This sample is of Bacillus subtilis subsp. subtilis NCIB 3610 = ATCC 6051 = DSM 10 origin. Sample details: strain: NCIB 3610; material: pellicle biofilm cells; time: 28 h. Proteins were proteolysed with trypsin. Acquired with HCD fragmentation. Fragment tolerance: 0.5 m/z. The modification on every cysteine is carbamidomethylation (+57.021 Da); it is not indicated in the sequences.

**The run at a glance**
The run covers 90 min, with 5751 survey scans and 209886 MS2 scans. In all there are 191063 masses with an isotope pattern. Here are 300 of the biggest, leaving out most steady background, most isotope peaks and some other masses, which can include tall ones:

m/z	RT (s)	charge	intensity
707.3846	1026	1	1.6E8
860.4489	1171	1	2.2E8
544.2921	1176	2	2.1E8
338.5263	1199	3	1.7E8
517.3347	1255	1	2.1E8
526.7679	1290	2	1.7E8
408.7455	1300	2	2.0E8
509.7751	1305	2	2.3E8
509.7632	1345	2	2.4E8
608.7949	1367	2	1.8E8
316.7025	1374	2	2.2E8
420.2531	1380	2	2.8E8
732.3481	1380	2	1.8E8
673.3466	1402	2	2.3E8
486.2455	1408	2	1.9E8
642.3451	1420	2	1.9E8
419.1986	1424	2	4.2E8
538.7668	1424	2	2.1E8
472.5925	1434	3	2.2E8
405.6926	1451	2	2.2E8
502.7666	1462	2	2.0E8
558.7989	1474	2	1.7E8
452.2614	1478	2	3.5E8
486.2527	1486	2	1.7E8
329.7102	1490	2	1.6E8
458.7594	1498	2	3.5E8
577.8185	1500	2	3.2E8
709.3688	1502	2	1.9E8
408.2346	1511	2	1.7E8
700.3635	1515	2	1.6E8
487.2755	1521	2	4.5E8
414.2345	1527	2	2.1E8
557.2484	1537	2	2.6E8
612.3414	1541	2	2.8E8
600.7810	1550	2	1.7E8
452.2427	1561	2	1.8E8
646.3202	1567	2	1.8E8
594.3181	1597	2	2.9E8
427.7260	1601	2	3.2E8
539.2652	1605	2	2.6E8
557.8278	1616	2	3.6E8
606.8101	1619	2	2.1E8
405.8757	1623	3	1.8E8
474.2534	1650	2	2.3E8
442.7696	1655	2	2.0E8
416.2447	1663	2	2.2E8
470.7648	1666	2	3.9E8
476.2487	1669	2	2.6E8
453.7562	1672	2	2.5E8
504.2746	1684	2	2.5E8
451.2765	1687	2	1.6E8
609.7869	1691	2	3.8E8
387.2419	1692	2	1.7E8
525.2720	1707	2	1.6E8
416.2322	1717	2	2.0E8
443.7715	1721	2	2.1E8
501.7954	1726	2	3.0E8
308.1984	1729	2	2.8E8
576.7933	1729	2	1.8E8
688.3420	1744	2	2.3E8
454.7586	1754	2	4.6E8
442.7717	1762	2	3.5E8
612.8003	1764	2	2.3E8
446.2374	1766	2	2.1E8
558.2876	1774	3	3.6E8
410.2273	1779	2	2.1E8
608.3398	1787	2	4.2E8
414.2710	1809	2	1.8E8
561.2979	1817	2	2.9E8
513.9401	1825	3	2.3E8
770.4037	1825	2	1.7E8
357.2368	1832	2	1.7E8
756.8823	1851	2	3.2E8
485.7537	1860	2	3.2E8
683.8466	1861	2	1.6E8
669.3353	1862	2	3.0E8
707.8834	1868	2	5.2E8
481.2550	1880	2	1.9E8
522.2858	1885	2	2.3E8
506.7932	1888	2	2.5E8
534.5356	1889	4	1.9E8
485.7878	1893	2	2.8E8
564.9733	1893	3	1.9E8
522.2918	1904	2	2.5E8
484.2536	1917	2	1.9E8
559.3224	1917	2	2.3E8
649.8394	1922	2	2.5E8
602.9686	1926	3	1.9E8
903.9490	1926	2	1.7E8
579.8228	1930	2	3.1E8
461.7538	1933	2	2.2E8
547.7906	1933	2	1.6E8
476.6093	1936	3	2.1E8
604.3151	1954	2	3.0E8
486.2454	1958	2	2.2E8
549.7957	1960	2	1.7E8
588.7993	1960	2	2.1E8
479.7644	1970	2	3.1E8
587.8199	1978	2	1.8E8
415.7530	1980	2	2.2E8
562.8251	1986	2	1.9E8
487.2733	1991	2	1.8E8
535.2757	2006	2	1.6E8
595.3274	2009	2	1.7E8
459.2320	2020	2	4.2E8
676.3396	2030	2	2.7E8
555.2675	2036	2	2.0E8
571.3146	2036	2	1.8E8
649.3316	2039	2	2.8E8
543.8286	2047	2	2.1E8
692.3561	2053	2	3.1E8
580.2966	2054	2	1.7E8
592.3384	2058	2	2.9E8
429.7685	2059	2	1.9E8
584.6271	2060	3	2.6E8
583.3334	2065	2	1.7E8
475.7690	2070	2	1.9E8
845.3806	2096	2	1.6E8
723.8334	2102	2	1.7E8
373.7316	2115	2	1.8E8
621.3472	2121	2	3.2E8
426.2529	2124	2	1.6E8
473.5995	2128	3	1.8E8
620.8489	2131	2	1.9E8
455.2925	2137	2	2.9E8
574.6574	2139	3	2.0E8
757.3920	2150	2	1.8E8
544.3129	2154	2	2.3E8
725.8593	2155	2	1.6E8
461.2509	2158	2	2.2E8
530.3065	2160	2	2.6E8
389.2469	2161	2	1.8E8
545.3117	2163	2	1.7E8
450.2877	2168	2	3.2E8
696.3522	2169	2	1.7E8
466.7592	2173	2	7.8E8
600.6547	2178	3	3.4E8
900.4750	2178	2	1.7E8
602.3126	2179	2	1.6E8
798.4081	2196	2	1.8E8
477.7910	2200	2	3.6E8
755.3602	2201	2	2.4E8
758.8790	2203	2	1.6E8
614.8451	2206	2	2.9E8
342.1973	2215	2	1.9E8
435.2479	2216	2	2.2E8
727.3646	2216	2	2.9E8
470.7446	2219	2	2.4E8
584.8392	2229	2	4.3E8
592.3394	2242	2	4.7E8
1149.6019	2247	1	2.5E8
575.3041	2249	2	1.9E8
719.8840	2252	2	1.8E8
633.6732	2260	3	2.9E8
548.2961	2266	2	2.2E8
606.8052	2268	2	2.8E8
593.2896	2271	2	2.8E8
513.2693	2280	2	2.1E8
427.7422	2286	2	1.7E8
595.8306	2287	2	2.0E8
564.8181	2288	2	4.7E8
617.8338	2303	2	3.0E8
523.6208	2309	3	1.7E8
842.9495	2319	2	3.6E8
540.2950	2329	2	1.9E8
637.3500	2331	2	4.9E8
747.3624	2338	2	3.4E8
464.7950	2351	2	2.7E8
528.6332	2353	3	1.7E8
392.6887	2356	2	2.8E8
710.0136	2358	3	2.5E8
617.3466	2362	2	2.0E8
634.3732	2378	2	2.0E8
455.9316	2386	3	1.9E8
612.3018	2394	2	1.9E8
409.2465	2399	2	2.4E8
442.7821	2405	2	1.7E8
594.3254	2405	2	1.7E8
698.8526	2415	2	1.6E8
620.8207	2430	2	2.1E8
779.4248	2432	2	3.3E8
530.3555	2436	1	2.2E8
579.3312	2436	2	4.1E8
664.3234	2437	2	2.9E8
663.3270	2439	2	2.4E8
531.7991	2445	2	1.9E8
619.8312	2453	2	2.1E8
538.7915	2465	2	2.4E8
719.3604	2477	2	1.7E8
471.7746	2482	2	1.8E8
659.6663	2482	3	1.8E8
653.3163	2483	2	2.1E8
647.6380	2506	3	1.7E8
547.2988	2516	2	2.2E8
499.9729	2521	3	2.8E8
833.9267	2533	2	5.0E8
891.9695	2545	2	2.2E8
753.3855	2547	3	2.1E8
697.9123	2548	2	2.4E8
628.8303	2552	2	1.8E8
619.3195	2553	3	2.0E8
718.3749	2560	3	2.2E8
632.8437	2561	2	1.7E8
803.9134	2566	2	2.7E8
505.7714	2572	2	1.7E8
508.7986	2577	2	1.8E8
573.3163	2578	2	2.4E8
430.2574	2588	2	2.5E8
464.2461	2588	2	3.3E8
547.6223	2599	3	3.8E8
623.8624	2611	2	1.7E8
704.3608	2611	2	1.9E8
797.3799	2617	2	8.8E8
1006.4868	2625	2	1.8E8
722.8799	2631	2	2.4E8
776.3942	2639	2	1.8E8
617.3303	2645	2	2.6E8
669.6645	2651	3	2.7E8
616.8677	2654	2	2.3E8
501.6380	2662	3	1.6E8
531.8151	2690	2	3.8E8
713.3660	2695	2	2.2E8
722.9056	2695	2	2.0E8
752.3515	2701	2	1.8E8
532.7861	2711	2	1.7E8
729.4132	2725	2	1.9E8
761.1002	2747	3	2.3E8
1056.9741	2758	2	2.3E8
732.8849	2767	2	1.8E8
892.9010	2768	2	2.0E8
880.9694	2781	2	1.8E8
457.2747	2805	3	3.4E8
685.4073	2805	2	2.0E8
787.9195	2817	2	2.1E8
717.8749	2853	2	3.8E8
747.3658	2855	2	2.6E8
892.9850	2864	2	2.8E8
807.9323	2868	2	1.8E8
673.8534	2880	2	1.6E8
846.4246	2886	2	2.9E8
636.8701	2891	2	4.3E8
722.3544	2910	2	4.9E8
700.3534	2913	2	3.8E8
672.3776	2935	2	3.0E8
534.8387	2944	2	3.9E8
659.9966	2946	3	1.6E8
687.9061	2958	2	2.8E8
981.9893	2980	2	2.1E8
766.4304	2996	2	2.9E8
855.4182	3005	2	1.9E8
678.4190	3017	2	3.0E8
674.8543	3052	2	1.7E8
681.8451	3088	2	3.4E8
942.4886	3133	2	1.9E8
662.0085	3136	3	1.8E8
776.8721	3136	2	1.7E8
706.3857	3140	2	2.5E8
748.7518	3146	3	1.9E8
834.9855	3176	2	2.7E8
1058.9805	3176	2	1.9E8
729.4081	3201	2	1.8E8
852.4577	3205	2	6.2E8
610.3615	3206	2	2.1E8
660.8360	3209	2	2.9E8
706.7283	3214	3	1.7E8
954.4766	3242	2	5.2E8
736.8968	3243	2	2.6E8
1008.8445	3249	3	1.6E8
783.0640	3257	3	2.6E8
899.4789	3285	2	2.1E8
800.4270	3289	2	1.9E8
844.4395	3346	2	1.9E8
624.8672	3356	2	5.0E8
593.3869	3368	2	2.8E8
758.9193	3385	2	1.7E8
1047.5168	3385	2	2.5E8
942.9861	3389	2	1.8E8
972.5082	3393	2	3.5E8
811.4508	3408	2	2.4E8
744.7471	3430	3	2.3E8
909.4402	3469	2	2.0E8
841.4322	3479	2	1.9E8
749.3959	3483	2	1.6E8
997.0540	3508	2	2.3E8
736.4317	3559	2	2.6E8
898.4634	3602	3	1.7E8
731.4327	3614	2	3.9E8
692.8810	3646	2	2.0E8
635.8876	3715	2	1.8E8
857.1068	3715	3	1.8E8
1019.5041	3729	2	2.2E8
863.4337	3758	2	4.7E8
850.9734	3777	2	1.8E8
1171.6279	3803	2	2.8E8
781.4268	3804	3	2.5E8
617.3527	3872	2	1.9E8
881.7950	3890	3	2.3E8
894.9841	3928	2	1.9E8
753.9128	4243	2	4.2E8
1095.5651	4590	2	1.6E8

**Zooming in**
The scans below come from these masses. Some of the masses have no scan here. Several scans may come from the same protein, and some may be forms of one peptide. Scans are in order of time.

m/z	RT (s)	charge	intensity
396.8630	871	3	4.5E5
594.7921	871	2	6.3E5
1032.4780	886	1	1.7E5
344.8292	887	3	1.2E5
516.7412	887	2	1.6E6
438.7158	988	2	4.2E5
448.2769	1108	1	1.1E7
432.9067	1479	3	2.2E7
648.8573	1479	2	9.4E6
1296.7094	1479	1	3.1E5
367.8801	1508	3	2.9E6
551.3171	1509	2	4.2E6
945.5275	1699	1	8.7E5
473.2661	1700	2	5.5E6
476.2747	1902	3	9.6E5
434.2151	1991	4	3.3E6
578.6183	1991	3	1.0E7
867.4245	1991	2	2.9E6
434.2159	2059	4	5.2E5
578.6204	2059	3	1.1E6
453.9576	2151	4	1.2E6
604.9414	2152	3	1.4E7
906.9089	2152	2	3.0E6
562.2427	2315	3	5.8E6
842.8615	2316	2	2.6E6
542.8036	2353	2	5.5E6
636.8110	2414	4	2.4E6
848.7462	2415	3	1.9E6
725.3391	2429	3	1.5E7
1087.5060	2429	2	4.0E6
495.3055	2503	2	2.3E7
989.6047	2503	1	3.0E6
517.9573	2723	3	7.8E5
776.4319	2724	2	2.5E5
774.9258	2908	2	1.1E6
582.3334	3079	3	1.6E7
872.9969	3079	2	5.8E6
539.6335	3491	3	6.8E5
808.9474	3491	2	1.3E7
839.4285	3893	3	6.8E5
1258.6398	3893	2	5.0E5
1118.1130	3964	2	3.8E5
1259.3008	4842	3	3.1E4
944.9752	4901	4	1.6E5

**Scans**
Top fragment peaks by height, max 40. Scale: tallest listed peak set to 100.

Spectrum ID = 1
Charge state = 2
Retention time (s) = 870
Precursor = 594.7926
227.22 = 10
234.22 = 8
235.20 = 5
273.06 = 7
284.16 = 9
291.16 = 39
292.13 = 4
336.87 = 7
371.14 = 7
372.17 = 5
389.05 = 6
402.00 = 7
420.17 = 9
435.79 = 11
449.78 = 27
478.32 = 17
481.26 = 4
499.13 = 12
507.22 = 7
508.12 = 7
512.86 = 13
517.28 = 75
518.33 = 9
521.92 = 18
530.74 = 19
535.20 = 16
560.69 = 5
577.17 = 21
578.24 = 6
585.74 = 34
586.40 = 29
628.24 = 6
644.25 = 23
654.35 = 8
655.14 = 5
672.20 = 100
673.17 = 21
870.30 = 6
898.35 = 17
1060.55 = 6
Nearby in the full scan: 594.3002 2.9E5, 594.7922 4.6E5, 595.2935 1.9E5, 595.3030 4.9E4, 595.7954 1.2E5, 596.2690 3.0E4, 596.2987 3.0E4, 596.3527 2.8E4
Annotated peaks:
| m/z | ion |
|---|---|
| 234.22 | y2 +SK |
| 291.16 | y3 +G |
| 420.17 | y4 +E |
| 517.28 | y5 +P |
| 372.17 | b3 +RNT |
| 535.20 | b4 +Y |
| 672.20 | b5 +H |
| 898.35 | b7 +PE |
| 449.78 | b7^2 |
| 478.32 | b8^2 +G |
| 521.92 | b9^2 +S |
| 273.06 | y3-H2O |
| 507.22 | a4 |
| 585.74 | precursor-H2O^2 |
| 518.33 | y5 isotope |
| 673.17 | b5 isotope |
Call: RNTYHPEGSK, probability 0.99
From: Uncharacterized protein YjcH (yjcH, O31630)

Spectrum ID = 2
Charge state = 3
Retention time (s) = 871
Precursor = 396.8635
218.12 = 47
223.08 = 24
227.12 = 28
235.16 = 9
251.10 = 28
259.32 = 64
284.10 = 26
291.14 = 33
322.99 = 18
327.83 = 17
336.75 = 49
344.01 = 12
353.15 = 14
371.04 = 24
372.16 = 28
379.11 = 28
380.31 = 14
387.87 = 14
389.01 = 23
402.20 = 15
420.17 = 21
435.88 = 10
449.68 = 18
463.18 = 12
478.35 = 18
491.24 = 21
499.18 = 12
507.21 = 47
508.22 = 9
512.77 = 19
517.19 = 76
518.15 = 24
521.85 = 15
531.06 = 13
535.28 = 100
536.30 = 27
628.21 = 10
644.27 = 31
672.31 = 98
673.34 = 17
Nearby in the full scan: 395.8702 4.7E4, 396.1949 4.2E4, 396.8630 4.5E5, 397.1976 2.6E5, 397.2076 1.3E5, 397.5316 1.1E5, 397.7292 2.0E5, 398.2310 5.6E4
Same neutral mass as scan 1, in a different charge state and at about the same time. Recurring here: scan 1's b4, b5, b7^2, b8^2, b9^2, y3, y4 and y5.
Annotated peaks:
| m/z | ion |
|---|---|
| 291.14 | y3 +GSK |
| 420.17 | y4 +E |
| 517.19 | y5 +P |
| 259.32 | y5^2 |
| 372.16 | b3 +RNT |
| 535.28 | b4 +Y |
| 672.31 | b5 +H |
| 336.75 | b5^2 |
| 449.68 | b7^2 +PE |
| 478.35 | b8^2 +G |
| 521.85 | b9^2 +S |
| 402.20 | y4-H2O |
| 327.83 | y6^2 or b5-H2O^2 |
| 518.15 | y5 isotope |
| 536.30 | b4 isotope |
| 673.34 | b5 isotope |
Call: RNTYHPEGSK, probability 0.99
From: Uncharacterized protein YjcH (yjcH, O31630)

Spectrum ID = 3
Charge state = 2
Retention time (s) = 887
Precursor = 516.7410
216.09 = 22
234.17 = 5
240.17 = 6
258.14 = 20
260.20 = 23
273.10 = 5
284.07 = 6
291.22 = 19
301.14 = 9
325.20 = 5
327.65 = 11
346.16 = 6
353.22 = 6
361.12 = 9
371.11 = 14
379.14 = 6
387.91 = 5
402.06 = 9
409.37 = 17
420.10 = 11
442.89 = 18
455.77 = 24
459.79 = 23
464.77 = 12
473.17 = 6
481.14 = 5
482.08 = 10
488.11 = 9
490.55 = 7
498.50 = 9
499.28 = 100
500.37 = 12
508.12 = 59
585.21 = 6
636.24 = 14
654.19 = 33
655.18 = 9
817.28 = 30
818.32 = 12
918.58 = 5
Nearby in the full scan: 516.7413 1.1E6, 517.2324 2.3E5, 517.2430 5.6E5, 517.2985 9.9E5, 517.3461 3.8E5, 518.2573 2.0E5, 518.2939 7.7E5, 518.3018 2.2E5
Relative to scan 2, this peptide measures about 156.10 Da lighter. Shared peaks include that scan's y3 and y4. Moved by the same mass: that scan's b4 to 379.14 (b3 here).
Annotated peaks:
| m/z | ion |
|---|---|
| 234.17 | y2 +SK |
| 291.22 | y3 +G |
| 420.10 | y4 +E |
| 654.19 | y6 +HP |
| 327.65 | y6^2 |
| 817.28 | y7 +Y |
| 409.37 | y7^2 |
| 459.79 | y8^2 +T |
| 379.14 | b3 +NTY |
| 273.10 | y3-H2O |
| 636.24 | y6-H2O |
| 361.12 | b3-H2O |
| 488.11 | a4 |
| 585.21 | a5 |
| 216.09 | b2 or y2-H2O |
| 508.12 | precursor-H2O^2 |
| 655.18 | y6 isotope |
| 818.32 | y7 isotope |
Call: NTYHPEGSK, probability 0.99
From: Uncharacterized protein YjcH (yjcH, O31630)

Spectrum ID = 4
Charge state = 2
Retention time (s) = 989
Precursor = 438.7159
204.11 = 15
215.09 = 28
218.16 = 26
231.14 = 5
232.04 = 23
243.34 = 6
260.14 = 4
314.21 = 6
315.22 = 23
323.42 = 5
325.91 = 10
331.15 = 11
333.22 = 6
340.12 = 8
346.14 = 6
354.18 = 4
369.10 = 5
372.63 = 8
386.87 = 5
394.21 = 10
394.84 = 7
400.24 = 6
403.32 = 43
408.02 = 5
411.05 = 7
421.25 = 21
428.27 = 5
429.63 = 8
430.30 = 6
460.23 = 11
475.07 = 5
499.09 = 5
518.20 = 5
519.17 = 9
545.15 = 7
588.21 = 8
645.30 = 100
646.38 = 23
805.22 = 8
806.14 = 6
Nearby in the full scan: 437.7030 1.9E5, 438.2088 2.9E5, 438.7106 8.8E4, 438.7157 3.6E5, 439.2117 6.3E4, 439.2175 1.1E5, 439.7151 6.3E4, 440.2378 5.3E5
Annotated peaks:
| m/z | ion |
|---|---|
| 218.16 | y2 +AK |
| 331.15 | y3 +I |
| 460.23 | y4 +E |
| 588.21 | y5 +Q |
| 645.30 | y6 +G |
| 805.22 | y7 +C |
| 403.32 | y7^2 |
| 232.04 | b2 +AC |
| 394.21 | y7-H2O^2 |
| 204.11 | a2 |
| 518.20 | a5 |
| 429.63 | precursor-H2O^2 |
| 646.38 | y6 isotope |
| 806.14 | y7 isotope |
Call: ACGQEIAK, probability 0.99
From: DUF4352 domain-containing protein (yxkC, A0AAT9J480)

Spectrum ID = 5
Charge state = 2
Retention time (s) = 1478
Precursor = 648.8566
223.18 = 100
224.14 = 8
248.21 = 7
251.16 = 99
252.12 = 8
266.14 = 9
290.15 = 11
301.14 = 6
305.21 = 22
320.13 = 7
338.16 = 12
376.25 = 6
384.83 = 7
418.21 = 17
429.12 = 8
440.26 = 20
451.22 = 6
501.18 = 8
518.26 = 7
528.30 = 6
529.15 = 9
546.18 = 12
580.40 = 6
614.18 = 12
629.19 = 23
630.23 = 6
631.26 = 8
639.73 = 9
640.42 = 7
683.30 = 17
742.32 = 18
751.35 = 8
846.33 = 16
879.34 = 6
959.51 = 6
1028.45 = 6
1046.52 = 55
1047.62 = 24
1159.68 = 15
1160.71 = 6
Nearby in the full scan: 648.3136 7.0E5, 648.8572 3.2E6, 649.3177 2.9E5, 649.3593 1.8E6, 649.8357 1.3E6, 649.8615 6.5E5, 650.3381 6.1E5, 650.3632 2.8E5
Annotated peaks:
| m/z | ion |
|---|---|
| 248.21 | y2 +TK |
| 305.21 | y3 +G |
| 418.21 | y4 +I |
| 546.18 | y5 +Q |
| 683.30 | y6 +H |
| 846.33 | y7 +Y |
| 959.51 | y8 +I |
| 1046.52 | y9 +S |
| 1159.68 | y10 +L |
| 580.40 | y10^2 |
| 251.16 | b2 +HL |
| 338.16 | b3 +S |
| 451.22 | b4 +I |
| 614.18 | b5 +Y |
| 751.35 | b6 +H |
| 376.25 | b6^2 |
| 879.34 | b7 +Q |
| 440.26 | b7^2 |
| 528.30 | y5-H2O |
| 1028.45 | y9-H2O |
| 320.13 | b3-H2O |
| 223.18 | a2 |
| 639.73 | precursor-H2O^2 |
| 1047.62 | y9 isotope |
| 1160.71 | y10 isotope |
Call: HLSIYHQIGTK, probability 0.99
From: Uncharacterized protein YjcH (yjcH, O31630)

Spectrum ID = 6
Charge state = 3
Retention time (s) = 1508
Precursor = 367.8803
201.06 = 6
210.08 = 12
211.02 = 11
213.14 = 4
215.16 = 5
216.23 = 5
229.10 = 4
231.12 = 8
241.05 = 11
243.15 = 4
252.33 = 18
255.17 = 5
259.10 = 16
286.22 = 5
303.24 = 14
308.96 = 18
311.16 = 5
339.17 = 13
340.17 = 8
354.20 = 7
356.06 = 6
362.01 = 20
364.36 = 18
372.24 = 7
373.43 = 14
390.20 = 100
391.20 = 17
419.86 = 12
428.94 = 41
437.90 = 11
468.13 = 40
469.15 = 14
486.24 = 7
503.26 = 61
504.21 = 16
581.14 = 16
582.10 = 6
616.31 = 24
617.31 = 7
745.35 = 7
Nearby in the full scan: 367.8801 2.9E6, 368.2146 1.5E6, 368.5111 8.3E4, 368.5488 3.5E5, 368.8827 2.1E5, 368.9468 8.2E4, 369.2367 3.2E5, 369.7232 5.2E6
Annotated peaks:
| m/z | ion |
|---|---|
| 303.24 | y2 +KR |
| 390.20 | y3 +S |
| 503.26 | y4 +L |
| 252.33 | y4^2 |
| 616.31 | y5 +L |
| 308.96 | y5^2 |
| 745.35 | y6 +E |
| 373.43 | y6^2 |
| 437.90 | y7^2 +E |
| 372.24 | y3-H2O |
| 364.36 | y6-H2O^2 |
| 428.94 | y7-H2O^2 |
| 210.08 | b2-H2O |
| 339.17 | b3-H2O |
| 468.13 | b4-H2O |
| 362.01 | precursor-H2O^3 |
| 391.20 | y3 isotope |
| 469.15 | b4-H2O isotope |
| 504.21 | y4 isotope |
| 617.31 | y5 isotope |
Call: QVEELLSKR, probability 0.99
From: Uncharacterized protein YjcH (yjcH, O31630)

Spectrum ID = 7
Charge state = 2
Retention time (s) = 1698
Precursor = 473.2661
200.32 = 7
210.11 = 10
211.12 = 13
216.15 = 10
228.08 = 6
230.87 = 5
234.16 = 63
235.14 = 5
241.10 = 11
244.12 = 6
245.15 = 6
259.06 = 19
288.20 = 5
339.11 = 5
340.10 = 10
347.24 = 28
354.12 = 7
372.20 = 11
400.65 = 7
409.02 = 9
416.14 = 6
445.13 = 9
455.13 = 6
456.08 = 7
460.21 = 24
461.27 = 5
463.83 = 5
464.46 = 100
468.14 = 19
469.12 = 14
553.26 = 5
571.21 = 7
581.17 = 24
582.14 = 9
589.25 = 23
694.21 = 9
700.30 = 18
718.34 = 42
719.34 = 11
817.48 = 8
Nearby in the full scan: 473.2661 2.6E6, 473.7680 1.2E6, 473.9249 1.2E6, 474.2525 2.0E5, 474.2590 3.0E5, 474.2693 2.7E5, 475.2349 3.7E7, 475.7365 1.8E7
Against scan 6, the neutral mass is about 156.10 Da lighter. Moved by the same mass, divided by the ion's charge: scan 6's y3 to 234.16 (y2 here), y4 to 347.24 (y3 here), y5 to 460.21 (y4 here), y5^2 to 230.87 (y4^2 here), y6 to 589.25 (y5 here).
Annotated peaks:
| m/z | ion |
|---|---|
| 234.16 | y2 +SK |
| 347.24 | y3 +L |
| 460.21 | y4 +L |
| 230.87 | y4^2 |
| 589.25 | y5 +E |
| 718.34 | y6 +E |
| 817.48 | y7 +V |
| 228.08 | b2 +QV |
| 216.15 | y2-H2O |
| 700.30 | y6-H2O |
| 210.11 | b2-H2O |
| 211.12 | b2-NH3 |
| 339.11 | b3-H2O |
| 340.10 | b3-NH3 |
| 468.14 | b4-H2O |
| 464.46 | precursor-H2O^2 |
| 461.27 | y4 isotope |
| 719.34 | y6 isotope |
Call: QVEELLSK, probability 0.99
From: Uncharacterized protein YjcH (yjcH, O31630)

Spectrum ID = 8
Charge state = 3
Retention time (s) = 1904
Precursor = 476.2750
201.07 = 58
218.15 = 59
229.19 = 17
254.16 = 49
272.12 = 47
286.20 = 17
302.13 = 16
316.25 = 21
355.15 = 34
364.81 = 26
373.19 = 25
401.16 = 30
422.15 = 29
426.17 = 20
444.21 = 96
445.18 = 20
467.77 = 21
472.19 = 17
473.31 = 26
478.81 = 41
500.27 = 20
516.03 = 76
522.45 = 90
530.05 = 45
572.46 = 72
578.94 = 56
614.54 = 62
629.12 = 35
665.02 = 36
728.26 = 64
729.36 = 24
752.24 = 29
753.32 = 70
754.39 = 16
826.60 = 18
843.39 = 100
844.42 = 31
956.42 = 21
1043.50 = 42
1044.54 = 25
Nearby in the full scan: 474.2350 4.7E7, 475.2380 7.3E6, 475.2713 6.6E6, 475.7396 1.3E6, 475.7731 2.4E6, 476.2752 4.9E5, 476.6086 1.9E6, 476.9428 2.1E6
Annotated peaks: -
Call: unassigned

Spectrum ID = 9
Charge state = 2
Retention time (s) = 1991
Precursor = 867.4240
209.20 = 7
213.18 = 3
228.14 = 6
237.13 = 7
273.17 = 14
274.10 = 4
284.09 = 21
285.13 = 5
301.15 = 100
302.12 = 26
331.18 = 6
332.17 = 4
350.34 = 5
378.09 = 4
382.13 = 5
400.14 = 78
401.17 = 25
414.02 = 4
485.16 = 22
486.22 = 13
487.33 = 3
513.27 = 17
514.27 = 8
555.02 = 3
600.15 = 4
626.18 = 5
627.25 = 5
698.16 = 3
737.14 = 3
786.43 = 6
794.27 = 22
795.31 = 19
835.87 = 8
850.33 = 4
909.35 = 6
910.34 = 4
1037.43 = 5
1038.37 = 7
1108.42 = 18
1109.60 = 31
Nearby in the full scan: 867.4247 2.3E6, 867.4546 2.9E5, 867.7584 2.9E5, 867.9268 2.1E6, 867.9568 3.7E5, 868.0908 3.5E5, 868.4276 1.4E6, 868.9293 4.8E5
Annotated peaks:
| m/z | ion |
|---|---|
| 485.16 | y3 +YFR |
| 600.15 | y4 +D |
| 737.14 | y5 +H |
| 794.27 | y6 +G |
| 909.35 | y7 +D |
| 1037.43 | y8 +Q |
| 1108.42 | y9 +A |
| 301.15 | b2 +YH |
| 400.14 | b3 +V |
| 513.27 | b4 +I |
| 626.18 | b5 +I |
| 284.09 | b2-NH3 |
| 382.13 | b3-H2O |
| 273.17 | a2 |
| 401.17 | b3 isotope |
| 514.27 | b4 isotope |
| 910.34 | y7 isotope |
Call: YHVIIAQDGHDYFR, probability 0.99
From: Uncharacterized protein YjcH (yjcH, O31630)

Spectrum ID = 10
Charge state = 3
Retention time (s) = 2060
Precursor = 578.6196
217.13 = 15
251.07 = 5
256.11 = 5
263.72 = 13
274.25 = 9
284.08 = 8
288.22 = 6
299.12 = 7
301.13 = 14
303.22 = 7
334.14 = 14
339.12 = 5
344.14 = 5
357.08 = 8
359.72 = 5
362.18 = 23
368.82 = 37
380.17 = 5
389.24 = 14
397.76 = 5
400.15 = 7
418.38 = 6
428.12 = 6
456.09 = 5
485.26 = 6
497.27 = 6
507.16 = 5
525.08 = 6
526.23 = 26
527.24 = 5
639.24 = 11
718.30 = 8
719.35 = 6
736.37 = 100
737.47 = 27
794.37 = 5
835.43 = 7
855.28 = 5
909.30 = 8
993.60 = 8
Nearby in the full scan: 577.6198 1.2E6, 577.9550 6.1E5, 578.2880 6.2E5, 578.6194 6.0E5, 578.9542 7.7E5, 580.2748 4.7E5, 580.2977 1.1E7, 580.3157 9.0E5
Same neutral mass as scan 9, at another charge. Shared peaks include that scan's b2, b3, y3, y6 and y7.
Annotated peaks:
| m/z | ion |
|---|---|
| 485.26 | y3 +YFR |
| 794.37 | y6 +GHD |
| 397.76 | y6^2 |
| 909.30 | y7 +D |
| 301.13 | b2 +YH |
| 400.15 | b3 +V |
| 284.08 | b2-NH3 |
Call: YHVIIAQDGHDYFR, probability 0.90
From: Uncharacterized protein YjcH (yjcH, O31630)

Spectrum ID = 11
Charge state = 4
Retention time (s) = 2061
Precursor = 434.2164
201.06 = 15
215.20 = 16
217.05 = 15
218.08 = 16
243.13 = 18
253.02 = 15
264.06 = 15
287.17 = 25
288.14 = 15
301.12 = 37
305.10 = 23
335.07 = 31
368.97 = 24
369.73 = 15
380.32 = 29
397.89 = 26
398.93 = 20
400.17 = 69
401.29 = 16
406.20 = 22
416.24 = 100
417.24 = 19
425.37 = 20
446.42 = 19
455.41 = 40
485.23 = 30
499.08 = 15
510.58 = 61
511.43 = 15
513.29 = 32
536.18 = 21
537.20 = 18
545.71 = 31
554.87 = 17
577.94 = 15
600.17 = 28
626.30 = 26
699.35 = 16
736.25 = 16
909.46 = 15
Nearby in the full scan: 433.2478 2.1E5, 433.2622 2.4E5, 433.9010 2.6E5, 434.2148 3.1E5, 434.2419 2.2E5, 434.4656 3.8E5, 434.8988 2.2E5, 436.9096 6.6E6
The same neutral mass as scan 10, at another charge and at about the same time. Recurring here: scan 10's b2, b3, y3, y6^2 and y7.
Annotated peaks:
| m/z | ion |
|---|---|
| 485.23 | y3 +YFR |
| 243.13 | y3^2 |
| 600.17 | y4 +D |
| 397.89 | y6^2 +GH |
| 909.46 | y7 +D |
| 455.41 | y7^2 |
| 554.87 | y9^2 +AQ |
| 301.12 | b2 +YH |
| 400.17 | b3 +V |
| 513.29 | b4 +I |
| 626.30 | b5 +I |
| 305.10 | y2-NH3 |
| 545.71 | y9-H2O^2 |
| 401.29 | b3 isotope |
Call: YHVIIAQDGHDYFR, probability 0.99
From: Uncharacterized protein YjcH (yjcH, O31630)

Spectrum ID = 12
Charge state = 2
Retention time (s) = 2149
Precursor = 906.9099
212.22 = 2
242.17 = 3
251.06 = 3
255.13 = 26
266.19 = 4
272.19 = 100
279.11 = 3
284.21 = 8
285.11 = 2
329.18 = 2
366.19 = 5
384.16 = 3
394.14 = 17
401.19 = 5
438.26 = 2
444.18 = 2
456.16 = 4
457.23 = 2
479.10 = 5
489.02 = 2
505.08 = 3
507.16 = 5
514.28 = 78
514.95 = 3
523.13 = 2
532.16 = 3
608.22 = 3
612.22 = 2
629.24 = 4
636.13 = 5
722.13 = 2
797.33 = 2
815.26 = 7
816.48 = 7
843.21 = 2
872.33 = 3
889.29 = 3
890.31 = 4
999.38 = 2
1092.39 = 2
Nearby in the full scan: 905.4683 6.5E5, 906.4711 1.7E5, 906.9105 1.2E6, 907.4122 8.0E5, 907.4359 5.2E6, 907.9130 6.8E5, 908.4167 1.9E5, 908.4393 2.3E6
Annotated peaks:
| m/z | ion |
|---|---|
| 284.21 | y2 +HK |
| 456.16 | y4 +GD |
| 815.26 | y7 +PFD |
| 242.17 | b2 +KL |
| 329.18 | b3 +S |
| 444.18 | b4 +D |
| 722.13 | b6 +YD |
| 266.19 | y2-H2O |
| 438.26 | y4-H2O |
| 797.33 | y7-H2O |
Call: KLSDYDFEPFDGDHK, probability 0.90
From: Uncharacterized protein YjcH (yjcH, O31630)

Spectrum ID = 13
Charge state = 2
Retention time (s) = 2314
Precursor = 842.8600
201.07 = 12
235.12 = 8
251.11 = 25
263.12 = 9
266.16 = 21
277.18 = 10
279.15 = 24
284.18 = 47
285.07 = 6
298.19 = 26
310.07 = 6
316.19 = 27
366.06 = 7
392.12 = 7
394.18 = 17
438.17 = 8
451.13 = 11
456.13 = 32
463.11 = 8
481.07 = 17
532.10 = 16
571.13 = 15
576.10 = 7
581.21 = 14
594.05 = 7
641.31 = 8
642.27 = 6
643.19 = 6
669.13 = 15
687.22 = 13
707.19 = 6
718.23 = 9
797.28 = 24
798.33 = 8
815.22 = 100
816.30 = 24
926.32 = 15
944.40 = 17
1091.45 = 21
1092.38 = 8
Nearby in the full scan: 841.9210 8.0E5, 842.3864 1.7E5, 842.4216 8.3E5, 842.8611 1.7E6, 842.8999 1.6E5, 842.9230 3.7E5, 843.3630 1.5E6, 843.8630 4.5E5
Relative to scan 12, this peptide measures about 128.10 Da lighter. Recurring here: that scan's y2, y4 and y7. Shifted by that mass: that scan's b3 to 201.07 (b2 here), b4 to 316.19 (b3 here), b6 to 594.05 (b5 here).
Annotated peaks:
| m/z | ion |
|---|---|
| 284.18 | y2 +HK |
| 456.13 | y4 +GD |
| 571.13 | y5 +D |
| 718.23 | y6 +F |
| 815.22 | y7 +P |
| 944.40 | y8 +E |
| 1091.45 | y9 +F |
| 201.07 | b2 +LS |
| 316.19 | b3 +D |
| 594.05 | b5 +YD |
| 266.16 | y2-H2O |
| 438.17 | y4-H2O |
| 797.28 | y7-H2O |
| 926.32 | y8-H2O |
| 298.19 | b3-H2O |
| 576.10 | b5-H2O |
| 451.13 | a4 |
| 816.30 | y7 isotope |
| 1092.38 | y9 isotope |
Call: LSDYDFEPFDGDHK, probability 0.99
From: Uncharacterized protein YjcH (yjcH, O31630)

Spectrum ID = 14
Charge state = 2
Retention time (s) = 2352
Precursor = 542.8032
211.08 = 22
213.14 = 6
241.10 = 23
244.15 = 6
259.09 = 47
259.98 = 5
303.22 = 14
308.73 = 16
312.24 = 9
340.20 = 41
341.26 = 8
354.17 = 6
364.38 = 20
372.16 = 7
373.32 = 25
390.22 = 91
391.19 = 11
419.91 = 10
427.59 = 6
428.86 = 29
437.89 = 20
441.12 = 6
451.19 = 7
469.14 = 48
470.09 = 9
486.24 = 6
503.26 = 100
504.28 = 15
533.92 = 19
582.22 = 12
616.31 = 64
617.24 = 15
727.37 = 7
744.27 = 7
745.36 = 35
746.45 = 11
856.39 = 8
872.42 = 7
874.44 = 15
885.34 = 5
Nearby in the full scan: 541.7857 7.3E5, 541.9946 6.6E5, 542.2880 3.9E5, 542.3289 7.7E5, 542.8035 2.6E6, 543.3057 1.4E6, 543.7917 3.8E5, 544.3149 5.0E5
Relative to scan 6, the neutral mass is about 17.03 Da lighter. Shared peaks include that scan's y2, y3, y4, y5, y5^2, y6, y6^2 and y7^2.
Annotated peaks:
| m/z | ion |
|---|---|
| 303.22 | y2 +KR |
| 390.22 | y3 +S |
| 503.26 | y4 +L |
| 616.31 | y5 +L |
| 308.73 | y5^2 |
| 745.36 | y6 +E |
| 373.32 | y6^2 |
| 874.44 | y7 +E |
| 437.89 | y7^2 |
| 211.08 | b2 +(pyro)-QV |
| 340.20 | b3 +E |
| 469.14 | b4 +E |
| 582.22 | b5 +L |
| 372.16 | y3-H2O |
| 486.24 | y4-NH3 |
| 727.37 | y6-H2O |
| 364.38 | y6-H2O^2 |
| 856.39 | y7-H2O |
| 428.86 | y7-H2O^2 |
| 451.19 | b4-H2O |
| 312.24 | a3 |
| 441.12 | a4 |
| 533.92 | precursor-H2O^2 |
| 391.19 | y3 isotope |
| 470.09 | b4 isotope |
| 504.28 | y4 isotope |
| 617.24 | y5 isotope |
| 746.45 | y6 isotope |
Call: (pyro)-QVEELLSKR, probability 0.99
From: Uncharacterized protein YjcH (yjcH, O31630)

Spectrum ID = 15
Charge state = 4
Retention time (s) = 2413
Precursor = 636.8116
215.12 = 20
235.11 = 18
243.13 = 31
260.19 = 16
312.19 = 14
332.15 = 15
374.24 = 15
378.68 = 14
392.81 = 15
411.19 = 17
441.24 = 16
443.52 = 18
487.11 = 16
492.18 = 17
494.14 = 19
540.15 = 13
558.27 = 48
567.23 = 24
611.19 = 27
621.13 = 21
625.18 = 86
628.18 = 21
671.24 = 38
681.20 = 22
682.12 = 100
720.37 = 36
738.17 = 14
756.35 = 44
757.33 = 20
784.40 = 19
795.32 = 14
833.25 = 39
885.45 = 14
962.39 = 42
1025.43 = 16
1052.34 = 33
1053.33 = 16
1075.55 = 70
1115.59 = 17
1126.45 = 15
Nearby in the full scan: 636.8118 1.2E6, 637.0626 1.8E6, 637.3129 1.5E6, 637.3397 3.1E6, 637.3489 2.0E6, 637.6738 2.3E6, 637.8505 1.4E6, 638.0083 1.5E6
Annotated peaks:
| m/z | ion |
|---|---|
| 260.19 | y2 +LK |
| 756.35 | y6 |
| 378.68 | y6^2 |
| 885.45 | y7 +E |
| 443.52 | y7^2 |
| 567.23 | y9^2 +FT |
| 625.18 | y10^2 +D |
| 681.20 | y11^2 +L |
| 738.17 | y12^2 +I |
| 795.32 | y13^2 +N |
| 784.40 | b7 |
| 392.81 | b7^2 |
| 243.13 | y2-NH3 |
| 1115.59 | y9-H2O |
| 1052.34 | b10-H2O |
| 757.33 | y6 isotope |
| 1053.33 | b10-H2O isotope |
Call: ETDVHTTDGNILDFTEPNRELK, probability 0.99
From: Uncharacterized protein YjcH (yjcH, O31630)

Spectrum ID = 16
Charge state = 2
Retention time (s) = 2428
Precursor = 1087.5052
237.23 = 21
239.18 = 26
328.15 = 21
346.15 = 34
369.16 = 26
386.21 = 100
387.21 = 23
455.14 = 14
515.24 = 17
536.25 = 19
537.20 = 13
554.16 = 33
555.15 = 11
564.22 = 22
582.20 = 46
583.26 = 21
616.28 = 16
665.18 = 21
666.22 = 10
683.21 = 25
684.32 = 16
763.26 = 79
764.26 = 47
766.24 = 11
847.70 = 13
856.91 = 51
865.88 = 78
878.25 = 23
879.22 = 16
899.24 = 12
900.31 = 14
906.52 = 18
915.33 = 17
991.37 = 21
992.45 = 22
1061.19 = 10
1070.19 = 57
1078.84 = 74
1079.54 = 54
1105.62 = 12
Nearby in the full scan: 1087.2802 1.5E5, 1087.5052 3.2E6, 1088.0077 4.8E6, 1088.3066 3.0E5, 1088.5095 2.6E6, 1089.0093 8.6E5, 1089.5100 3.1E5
Annotated peaks:
| m/z | ion |
|---|---|
| 386.21 | y3 +PNR |
| 515.24 | y4 +E |
| 616.28 | y5 +T |
| 763.26 | y6 +F |
| 878.25 | y7 +D |
| 991.37 | y8 +L |
| 865.88 | y15^2 |
| 915.33 | y16^2 +V |
| 346.15 | b3 +ETD |
| 582.20 | b5 +VH |
| 683.21 | b6 +T |
| 899.24 | b8 +TD |
| 369.16 | y3-NH3 |
| 328.15 | b3-H2O |
| 564.22 | b5-H2O |
| 665.18 | b6-H2O |
| 766.24 | b7-H2O |
| 554.16 | a5 |
| 1078.84 | precursor-H2O^2 |
| 387.21 | y3 isotope |
| 583.26 | b5 isotope |
| 666.22 | b6-H2O isotope |
| 764.26 | y6 isotope |
| 879.22 | y7 isotope |
Call: ETDVHTTDGNILDFTEPNR, probability 0.99
From: Uncharacterized protein YjcH (yjcH, O31630)

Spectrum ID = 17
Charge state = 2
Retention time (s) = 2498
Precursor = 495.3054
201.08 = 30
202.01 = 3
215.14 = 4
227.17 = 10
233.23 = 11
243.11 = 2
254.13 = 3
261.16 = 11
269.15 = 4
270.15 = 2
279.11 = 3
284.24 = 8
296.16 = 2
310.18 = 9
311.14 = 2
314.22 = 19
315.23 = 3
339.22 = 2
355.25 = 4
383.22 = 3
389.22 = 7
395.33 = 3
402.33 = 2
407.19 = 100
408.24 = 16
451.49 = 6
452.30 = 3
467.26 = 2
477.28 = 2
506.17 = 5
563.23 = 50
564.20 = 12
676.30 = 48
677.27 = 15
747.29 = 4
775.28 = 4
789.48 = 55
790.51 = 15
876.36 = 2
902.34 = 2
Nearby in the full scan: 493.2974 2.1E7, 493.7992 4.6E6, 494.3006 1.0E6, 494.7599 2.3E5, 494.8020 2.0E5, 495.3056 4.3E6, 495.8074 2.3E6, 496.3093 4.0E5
Annotated peaks:
| m/z | ion |
|---|---|
| 310.18 | y2 +YK |
| 407.19 | y3 +P |
| 506.17 | y4 +V |
| 563.23 | y5 +G |
| 676.30 | y6 +I |
| 789.48 | y7 +I |
| 395.33 | y7^2 |
| 201.08 | b2 +SI |
| 314.22 | b3 +I |
| 389.22 | y3-H2O |
| 296.16 | b3-H2O |
| 408.24 | y3 isotope |
| 564.20 | y5 isotope |
| 677.27 | y6 isotope |
| 790.51 | y7 isotope |
Call: SIIIGVPYK, probability 0.99
From: Uncharacterized protein YjcH (yjcH, O31630)

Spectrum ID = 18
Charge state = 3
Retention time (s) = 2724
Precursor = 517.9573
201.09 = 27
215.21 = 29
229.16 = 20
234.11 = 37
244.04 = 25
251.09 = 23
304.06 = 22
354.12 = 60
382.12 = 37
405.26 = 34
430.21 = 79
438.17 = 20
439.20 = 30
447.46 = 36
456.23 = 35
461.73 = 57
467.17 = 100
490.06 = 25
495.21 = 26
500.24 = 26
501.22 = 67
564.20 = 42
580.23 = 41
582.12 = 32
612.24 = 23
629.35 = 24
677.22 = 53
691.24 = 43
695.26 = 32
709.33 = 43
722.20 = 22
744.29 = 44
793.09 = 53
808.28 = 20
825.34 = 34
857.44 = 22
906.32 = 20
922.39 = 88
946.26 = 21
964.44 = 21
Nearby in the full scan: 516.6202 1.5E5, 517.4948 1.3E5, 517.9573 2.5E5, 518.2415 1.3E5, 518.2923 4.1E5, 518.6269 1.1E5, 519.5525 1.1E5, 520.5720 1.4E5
Annotated peaks:
| m/z | ion |
|---|---|
| 234.11 | y2 +SK |
| 430.21 | y4 +PV |
| 501.22 | y5 +A |
| 251.09 | y5^2 |
| 629.35 | y6 +Q |
| 744.29 | y7 +D |
| 857.44 | y8 +L |
| 382.12 | b3 +MIH |
| 495.21 | b4 +L |
| 582.12 | b5 +S |
| 695.26 | b6 +I |
| 808.28 | b7 +L |
| 612.24 | y6-NH3 |
| 564.20 | b5-H2O |
| 354.12 | a3 |
Call: MIHLSILDQAPVSK, probability 0.99
From: Uncharacterized protein YceB (yceB, O34504)

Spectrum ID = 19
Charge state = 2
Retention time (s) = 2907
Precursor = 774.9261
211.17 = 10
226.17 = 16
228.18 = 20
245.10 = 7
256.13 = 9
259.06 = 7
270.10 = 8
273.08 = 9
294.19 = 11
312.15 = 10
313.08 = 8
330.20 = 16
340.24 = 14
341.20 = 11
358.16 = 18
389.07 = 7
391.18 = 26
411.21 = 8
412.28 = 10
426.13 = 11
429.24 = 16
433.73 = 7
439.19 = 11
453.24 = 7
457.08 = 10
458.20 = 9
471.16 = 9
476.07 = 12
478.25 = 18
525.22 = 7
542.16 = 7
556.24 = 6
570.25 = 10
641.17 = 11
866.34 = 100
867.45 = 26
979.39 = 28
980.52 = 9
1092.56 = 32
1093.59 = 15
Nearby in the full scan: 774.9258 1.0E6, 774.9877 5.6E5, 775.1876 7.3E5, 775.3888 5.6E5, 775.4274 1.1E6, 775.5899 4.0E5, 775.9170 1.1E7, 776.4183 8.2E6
Annotated peaks:
| m/z | ion |
|---|---|
| 294.19 | y2 +FK |
| 391.18 | y3 +P |
| 478.25 | y4 +S |
| 641.17 | y5 +Y |
| 866.34 | y7 +PQ |
| 433.73 | y7^2 |
| 979.39 | y8 +L |
| 1092.56 | y9 +L |
| 358.16 | b5 |
| 457.08 | b6 +V |
| 570.25 | b7 +L |
| 226.17 | b3-H2O |
| 340.24 | b5-H2O |
| 439.19 | b6-H2O |
| 273.08 | a4 |
| 330.20 | a5 |
| 429.24 | a6 |
| 867.45 | y7 isotope |
| 980.52 | y8 isotope |
| 1093.59 | y9 isotope |
Call: VGSGGVLLPQYSPFK, probability 0.99
From: Uncharacterized protein YceB (yceB, O34504)

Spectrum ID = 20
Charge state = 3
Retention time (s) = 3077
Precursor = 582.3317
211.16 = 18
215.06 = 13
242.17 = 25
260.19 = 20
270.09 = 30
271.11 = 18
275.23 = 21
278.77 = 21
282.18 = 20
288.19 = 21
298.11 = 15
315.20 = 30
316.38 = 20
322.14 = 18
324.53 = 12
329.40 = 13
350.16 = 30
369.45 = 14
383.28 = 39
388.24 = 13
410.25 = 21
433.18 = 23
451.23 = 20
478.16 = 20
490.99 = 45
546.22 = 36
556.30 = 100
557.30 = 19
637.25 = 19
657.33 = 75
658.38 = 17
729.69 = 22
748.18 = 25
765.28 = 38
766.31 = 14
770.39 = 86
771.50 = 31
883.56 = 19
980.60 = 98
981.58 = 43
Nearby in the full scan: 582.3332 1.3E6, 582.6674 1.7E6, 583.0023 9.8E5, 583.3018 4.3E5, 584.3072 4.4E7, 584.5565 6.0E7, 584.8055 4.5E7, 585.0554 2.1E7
Annotated peaks:
| m/z | ion |
|---|---|
| 275.23 | y2 +KK |
| 388.24 | y3 +L |
| 556.30 | y5 +PA |
| 278.77 | y5^2 |
| 657.33 | y6 +T |
| 329.40 | y6^2 |
| 770.39 | y7 +I |
| 883.56 | y8 +L |
| 980.60 | y9 +P |
| 490.99 | y9^2 |
| 729.69 | y12^2 +YWQ |
| 288.19 | b2 +WT |
| 451.23 | b3 +Y |
| 637.25 | b4 +W |
| 765.28 | b5 +Q |
| 383.28 | b5^2 |
| 270.09 | b2-H2O |
| 748.18 | b5-NH3 |
| 260.19 | a2 |
| 433.18 | b3-H2O or y8-H2O^2 |
| 557.30 | y5 isotope |
| 658.38 | y6 isotope |
| 766.31 | b5 isotope |
| 771.50 | y7 isotope |
| 981.58 | y9 isotope |
Call: WTYWQPLITPALKK, probability 0.99
From: Uncharacterized protein YjcH (yjcH, O31630)

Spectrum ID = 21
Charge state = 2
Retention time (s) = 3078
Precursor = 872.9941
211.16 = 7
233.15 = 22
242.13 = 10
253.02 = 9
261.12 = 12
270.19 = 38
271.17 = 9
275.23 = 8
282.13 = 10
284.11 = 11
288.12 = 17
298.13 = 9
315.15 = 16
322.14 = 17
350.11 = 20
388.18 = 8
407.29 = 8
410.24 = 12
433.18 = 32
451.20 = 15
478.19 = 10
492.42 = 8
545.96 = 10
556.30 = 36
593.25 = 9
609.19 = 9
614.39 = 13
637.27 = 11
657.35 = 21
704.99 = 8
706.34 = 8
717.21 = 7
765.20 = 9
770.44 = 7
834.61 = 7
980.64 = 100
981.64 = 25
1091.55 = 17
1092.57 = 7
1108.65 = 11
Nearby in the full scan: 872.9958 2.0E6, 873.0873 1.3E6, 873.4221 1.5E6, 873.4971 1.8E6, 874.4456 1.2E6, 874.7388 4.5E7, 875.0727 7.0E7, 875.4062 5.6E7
The same neutral mass as scan 20, at another charge and at about the same time. The peaks in common include that scan's b4, b5, y2, y3, y5, y6, y7 and y9.
Annotated peaks:
| m/z | ion |
|---|---|
| 275.23 | y2 +KK |
| 388.18 | y3 +L |
| 556.30 | y5 +PA |
| 657.35 | y6 +T |
| 770.44 | y7 +I |
| 980.64 | y9 +PL |
| 1108.65 | y10 +Q |
| 288.12 | b2 +WT |
| 451.20 | b3 +Y |
| 637.27 | b4 +W |
| 765.20 | b5 +Q |
| 545.96 | y10-H2O^2 |
| 270.19 | b2-H2O |
| 433.18 | b3-H2O |
| 609.19 | a4 |
| 981.64 | y9 isotope |
Call: WTYWQPLITPALKK, probability 0.99
From: Uncharacterized protein YjcH (yjcH, O31630)

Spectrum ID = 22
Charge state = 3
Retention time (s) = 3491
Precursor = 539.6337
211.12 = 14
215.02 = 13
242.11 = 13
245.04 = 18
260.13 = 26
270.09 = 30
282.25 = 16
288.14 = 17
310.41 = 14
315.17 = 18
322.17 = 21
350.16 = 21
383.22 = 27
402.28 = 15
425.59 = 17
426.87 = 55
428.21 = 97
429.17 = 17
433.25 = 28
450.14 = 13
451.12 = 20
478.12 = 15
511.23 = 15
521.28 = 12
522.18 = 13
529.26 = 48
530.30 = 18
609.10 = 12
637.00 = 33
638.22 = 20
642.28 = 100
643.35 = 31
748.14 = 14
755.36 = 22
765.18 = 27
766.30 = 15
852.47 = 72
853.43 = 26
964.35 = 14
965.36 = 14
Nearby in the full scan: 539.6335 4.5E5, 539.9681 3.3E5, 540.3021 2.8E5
Compared with scan 20, this peptide measures about 128.09 Da lighter. Shared peaks include scan 20's b2, b3 and b5. Moved by the same mass: that scan's y3 to 260.13 (y2 here), y5 to 428.21 (y4 here), y6 to 529.26 (y5 here), y7 to 642.28 (y6 here), y8 to 755.36 (y7 here).
Annotated peaks:
| m/z | ion |
|---|---|
| 260.13 | y2 +LK |
| 428.21 | y4 +PA |
| 529.26 | y5 +T |
| 642.28 | y6 +I |
| 322.17 | y6^2 |
| 755.36 | y7 +L |
| 852.47 | y8 +P |
| 426.87 | y8^2 |
| 288.14 | b2 +WT |
| 451.12 | b3 +Y |
| 765.18 | b5 +WQ |
| 242.11 | y2-H2O |
| 511.23 | y5-H2O |
| 270.09 | b2-H2O |
| 429.17 | y4 isotope |
| 530.30 | y5 isotope |
| 643.35 | y6 isotope |
| 766.30 | b5 isotope |
| 853.43 | y8 isotope |
Call: WTYWQPLITPALK, probability 0.99
From: Uncharacterized protein YjcH (yjcH, O31630)

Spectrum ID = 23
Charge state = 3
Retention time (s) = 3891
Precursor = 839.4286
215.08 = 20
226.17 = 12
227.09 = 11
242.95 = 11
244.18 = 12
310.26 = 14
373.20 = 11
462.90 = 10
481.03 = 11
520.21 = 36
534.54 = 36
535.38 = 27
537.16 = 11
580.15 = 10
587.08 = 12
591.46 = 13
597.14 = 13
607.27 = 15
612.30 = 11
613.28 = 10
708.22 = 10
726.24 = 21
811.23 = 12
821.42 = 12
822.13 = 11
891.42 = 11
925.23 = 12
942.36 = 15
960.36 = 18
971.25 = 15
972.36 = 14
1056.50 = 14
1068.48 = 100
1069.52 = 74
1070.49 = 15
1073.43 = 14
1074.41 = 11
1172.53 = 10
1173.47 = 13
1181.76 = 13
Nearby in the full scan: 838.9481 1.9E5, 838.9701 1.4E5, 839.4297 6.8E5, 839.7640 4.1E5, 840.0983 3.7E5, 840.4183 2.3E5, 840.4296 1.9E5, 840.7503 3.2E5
Annotated peaks:
| m/z | ion |
|---|---|
| 310.26 | y2 +YK |
| 520.21 | y4 +PL |
| 607.27 | y5 +S |
| 1068.48 | y9 |
| 534.54 | y9^2 |
| 591.46 | y10^2 +L |
| 242.95 | b2 +EL |
| 960.36 | b8 |
| 1073.43 | b9 +L |
| 1172.53 | b10 +V |
| 597.14 | b5-H2O |
| 942.36 | b8-H2O |
| 1056.50 | b9-NH3 |
| 215.08 | a2 |
| 1069.52 | y9 isotope |
| 1074.41 | b9 isotope |
Call: ELNEEMTLLVYLPSNYSPLYK, probability 0.98
From: Uncharacterized protein YjcH (yjcH, O31630)

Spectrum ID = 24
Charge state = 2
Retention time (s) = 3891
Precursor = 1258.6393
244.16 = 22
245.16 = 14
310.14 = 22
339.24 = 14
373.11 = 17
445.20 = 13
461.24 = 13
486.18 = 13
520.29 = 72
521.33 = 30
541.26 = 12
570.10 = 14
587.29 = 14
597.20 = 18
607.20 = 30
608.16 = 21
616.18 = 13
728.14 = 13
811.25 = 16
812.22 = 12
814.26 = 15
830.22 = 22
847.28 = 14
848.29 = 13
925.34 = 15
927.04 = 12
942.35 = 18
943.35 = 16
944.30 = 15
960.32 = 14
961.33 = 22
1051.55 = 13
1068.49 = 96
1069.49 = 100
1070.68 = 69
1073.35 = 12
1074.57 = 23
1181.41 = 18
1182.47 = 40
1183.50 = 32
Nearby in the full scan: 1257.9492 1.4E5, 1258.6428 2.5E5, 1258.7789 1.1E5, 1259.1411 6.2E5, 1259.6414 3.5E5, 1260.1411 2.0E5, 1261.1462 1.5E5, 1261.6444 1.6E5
Same neutral mass as scan 23, in a different charge state and at about the same time. Recurring here: scan 23's b8, b9, y2, y4, y5 and y9.
Annotated peaks:
| m/z | ion |
|---|---|
| 310.14 | y2 +YK |
| 520.29 | y4 +PL |
| 607.20 | y5 +S |
| 1068.49 | y9 |
| 1181.41 | y10 +L |
| 486.18 | b4 |
| 847.28 | b7 +EMT |
| 960.32 | b8 +L |
| 1073.35 | b9 +L |
| 339.24 | b3-H2O |
| 597.20 | b5-H2O |
| 728.14 | b6-H2O |
| 830.22 | b7-NH3 |
| 942.35 | b8-H2O |
| 587.29 | a5 |
| 521.33 | y4 isotope |
Call: ELNEEMTLLVYLPSNYSPLYK, probability 0.90
From: Uncharacterized protein YjcH (yjcH, O31630)

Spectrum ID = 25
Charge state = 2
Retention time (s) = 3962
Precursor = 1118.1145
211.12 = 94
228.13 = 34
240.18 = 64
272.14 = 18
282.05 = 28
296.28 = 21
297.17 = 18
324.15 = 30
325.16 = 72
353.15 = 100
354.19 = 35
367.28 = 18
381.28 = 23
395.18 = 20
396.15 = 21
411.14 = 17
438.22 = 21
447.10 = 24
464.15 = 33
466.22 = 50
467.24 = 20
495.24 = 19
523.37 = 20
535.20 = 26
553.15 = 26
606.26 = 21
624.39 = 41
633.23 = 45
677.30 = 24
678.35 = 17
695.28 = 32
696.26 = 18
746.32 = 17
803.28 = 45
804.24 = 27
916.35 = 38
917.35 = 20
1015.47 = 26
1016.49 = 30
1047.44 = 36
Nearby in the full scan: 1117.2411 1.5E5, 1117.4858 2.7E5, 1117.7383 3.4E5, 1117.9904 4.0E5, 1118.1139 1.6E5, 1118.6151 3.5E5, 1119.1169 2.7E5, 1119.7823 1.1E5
Annotated peaks:
| m/z | ion |
|---|---|
| 447.10 | y4 |
| 633.23 | y6 +GE |
| 746.32 | y7 +L |
| 803.28 | y8 +G |
| 916.35 | y9 +L |
| 1015.47 | y10 +V |
| 1047.44 | y20^2 |
| 240.18 | b3 +AAP |
| 353.15 | b4 +L |
| 466.22 | b5 +I |
| 523.37 | b6 +G |
| 624.39 | b7 +T |
| 695.28 | b8 +A |
| 228.13 | y2-H2O |
| 606.26 | b7-H2O |
| 677.30 | b8-H2O |
| 1016.49 | b11-H2O |
| 325.16 | a4 |
| 438.22 | a5 |
| 495.24 | a6 |
| 354.19 | b4 isotope |
| 467.24 | b5 isotope |
| 696.26 | b8 isotope |
| 804.24 | y8 isotope |
| 917.35 | y9 isotope |
Call: AAPLIGTAPELWVLGLGENSAR, probability 0.99
From: Uncharacterized protein YceB (yceB, O34504)

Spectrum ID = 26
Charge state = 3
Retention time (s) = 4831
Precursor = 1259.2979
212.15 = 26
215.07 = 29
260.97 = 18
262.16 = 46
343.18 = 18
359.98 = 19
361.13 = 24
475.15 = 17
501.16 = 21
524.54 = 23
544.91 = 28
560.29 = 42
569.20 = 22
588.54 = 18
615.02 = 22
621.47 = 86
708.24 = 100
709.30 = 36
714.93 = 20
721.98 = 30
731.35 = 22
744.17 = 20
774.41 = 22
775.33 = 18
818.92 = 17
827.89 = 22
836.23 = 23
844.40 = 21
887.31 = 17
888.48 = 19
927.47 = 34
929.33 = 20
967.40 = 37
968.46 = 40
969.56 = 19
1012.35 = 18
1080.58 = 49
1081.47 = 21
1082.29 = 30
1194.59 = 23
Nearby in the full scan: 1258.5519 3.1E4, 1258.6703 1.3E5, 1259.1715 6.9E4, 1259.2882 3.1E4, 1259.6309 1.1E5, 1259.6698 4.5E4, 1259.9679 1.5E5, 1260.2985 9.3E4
Annotated peaks:
| m/z | ion |
|---|---|
| 262.16 | y2 +DK |
| 361.13 | y3 +V |
| 621.47 | y5 +PY |
| 708.24 | y6 +S |
| 836.23 | y7 +Q |
| 967.40 | y8 +M |
| 1080.58 | y9 +I |
| 927.47 | y16^2 |
| 215.07 | b2 +TL |
| 929.33 | b10 |
| 615.02 | b13^2 +VSL |
| 343.18 | y3-H2O |
| 569.20 | b6-H2O |
| 709.30 | y6 isotope |
| 1081.47 | y9 isotope |
Call: TLIGDSLGATVSLMTALDYPNMFGNIIMQSPYVDK, probability 0.90
From: Uncharacterized protein YjcH (yjcH, O31630)

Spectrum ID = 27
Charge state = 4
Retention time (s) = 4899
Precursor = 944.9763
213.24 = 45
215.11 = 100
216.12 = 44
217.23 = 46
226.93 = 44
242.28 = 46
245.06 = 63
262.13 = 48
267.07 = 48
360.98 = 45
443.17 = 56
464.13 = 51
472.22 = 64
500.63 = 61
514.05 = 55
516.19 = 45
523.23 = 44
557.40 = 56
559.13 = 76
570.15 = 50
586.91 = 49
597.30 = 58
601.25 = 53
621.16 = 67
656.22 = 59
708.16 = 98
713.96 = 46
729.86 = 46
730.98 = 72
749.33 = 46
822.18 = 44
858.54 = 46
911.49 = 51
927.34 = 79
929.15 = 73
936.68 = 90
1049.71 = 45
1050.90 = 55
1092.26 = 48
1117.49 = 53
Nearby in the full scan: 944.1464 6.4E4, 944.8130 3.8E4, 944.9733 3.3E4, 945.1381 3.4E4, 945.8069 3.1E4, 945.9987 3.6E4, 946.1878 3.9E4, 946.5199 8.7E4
Annotated peaks:
| m/z | ion |
|---|---|
| 262.13 | y2 +DK |
| 360.98 | y3 +V |
| 621.16 | y5 +PY |
| 708.16 | y6 +S |
| 215.11 | b2 +TL |
| 929.15 | b10 |
Call: TLIGDSLGATVSLMTALDYPNMFGNIIMQSPYVDK selected as M+1, probability 0.85
From: Uncharacterized protein YjcH (yjcH, O31630)

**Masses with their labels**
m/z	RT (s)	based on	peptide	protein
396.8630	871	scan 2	RNTYHPEGSK	yjcH
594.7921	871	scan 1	RNTYHPEGSK	yjcH
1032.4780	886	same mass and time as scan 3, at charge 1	NTYHPEGSK	yjcH
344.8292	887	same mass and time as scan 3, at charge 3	NTYHPEGSK	yjcH
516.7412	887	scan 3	NTYHPEGSK	yjcH
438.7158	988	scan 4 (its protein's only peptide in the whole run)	ACGQEIAK	yxkC (rests on one peptide)
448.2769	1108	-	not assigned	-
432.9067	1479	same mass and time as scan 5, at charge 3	HLSIYHQIGTK	yjcH
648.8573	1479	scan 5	HLSIYHQIGTK	yjcH
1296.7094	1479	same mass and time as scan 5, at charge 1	HLSIYHQIGTK	yjcH
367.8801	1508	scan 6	QVEELLSKR	yjcH
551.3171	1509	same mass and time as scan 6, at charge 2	QVEELLSKR	yjcH
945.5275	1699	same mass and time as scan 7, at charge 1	QVEELLSK	yjcH
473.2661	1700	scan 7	QVEELLSK	yjcH
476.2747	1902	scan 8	not assigned	-
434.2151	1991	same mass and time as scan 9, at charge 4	YHVIIAQDGHDYFR	yjcH
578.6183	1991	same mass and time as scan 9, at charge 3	YHVIIAQDGHDYFR	yjcH
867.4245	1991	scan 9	YHVIIAQDGHDYFR	yjcH
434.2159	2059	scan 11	YHVIIAQDGHDYFR	yjcH
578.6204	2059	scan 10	YHVIIAQDGHDYFR	yjcH
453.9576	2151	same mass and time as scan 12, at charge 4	KLSDYDFEPFDGDHK	yjcH
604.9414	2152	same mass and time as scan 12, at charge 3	KLSDYDFEPFDGDHK	yjcH
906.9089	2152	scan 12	KLSDYDFEPFDGDHK	yjcH
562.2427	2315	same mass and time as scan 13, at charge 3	LSDYDFEPFDGDHK	yjcH
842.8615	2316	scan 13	LSDYDFEPFDGDHK	yjcH
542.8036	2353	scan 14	(pyro)-QVEELLSKR	yjcH
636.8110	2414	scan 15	ETDVHTTDGNILDFTEPNRELK	yjcH
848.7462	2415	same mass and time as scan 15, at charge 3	ETDVHTTDGNILDFTEPNRELK	yjcH
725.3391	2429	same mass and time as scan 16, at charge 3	ETDVHTTDGNILDFTEPNR	yjcH
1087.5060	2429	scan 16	ETDVHTTDGNILDFTEPNR	yjcH
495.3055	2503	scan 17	SIIIGVPYK	yjcH
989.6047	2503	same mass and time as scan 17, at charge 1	SIIIGVPYK	yjcH
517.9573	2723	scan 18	MIHLSILDQAPVSK	yceB
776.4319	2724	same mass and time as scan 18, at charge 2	MIHLSILDQAPVSK	yceB
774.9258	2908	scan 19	VGSGGVLLPQYSPFK	yceB
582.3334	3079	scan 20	WTYWQPLITPALKK	yjcH
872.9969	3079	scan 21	WTYWQPLITPALKK	yjcH
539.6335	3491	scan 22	WTYWQPLITPALK	yjcH
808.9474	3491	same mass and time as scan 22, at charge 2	WTYWQPLITPALK	yjcH
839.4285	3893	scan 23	ELNEEMTLLVYLPSNYSPLYK	yjcH
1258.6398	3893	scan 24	ELNEEMTLLVYLPSNYSPLYK	yjcH
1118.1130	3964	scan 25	AAPLIGTAPELWVLGLGENSAR	yceB
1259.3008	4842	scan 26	TLIGDSLGATVSLMTALDYPNMFGNIIMQSPYVDK	yjcH
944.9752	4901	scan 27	TLIGDSLGATVSLMTALDYPNMFGNIIMQSPYVDK selected as M+1	yjcH

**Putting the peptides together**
- Scans 1, 2, 3, 5, 6, 7, 9, 10, 11, 12, 13, 14, 15, 16, 17, 20, 21, 22, 23, 24, 26 and 27: 15 peptides of Uncharacterized protein YjcH (yjcH, O31630). These scans cover residues 17-51, 58-66, 71-79, 85-94, 124-158, 172-204 and 210-238 of its 240 residues.
- Scans 18, 19 and 25: 3 peptides of Uncharacterized protein YceB (yceB, O34504). These scans cover residues 1-14, 72-86 and 157-178 of its 331 residues.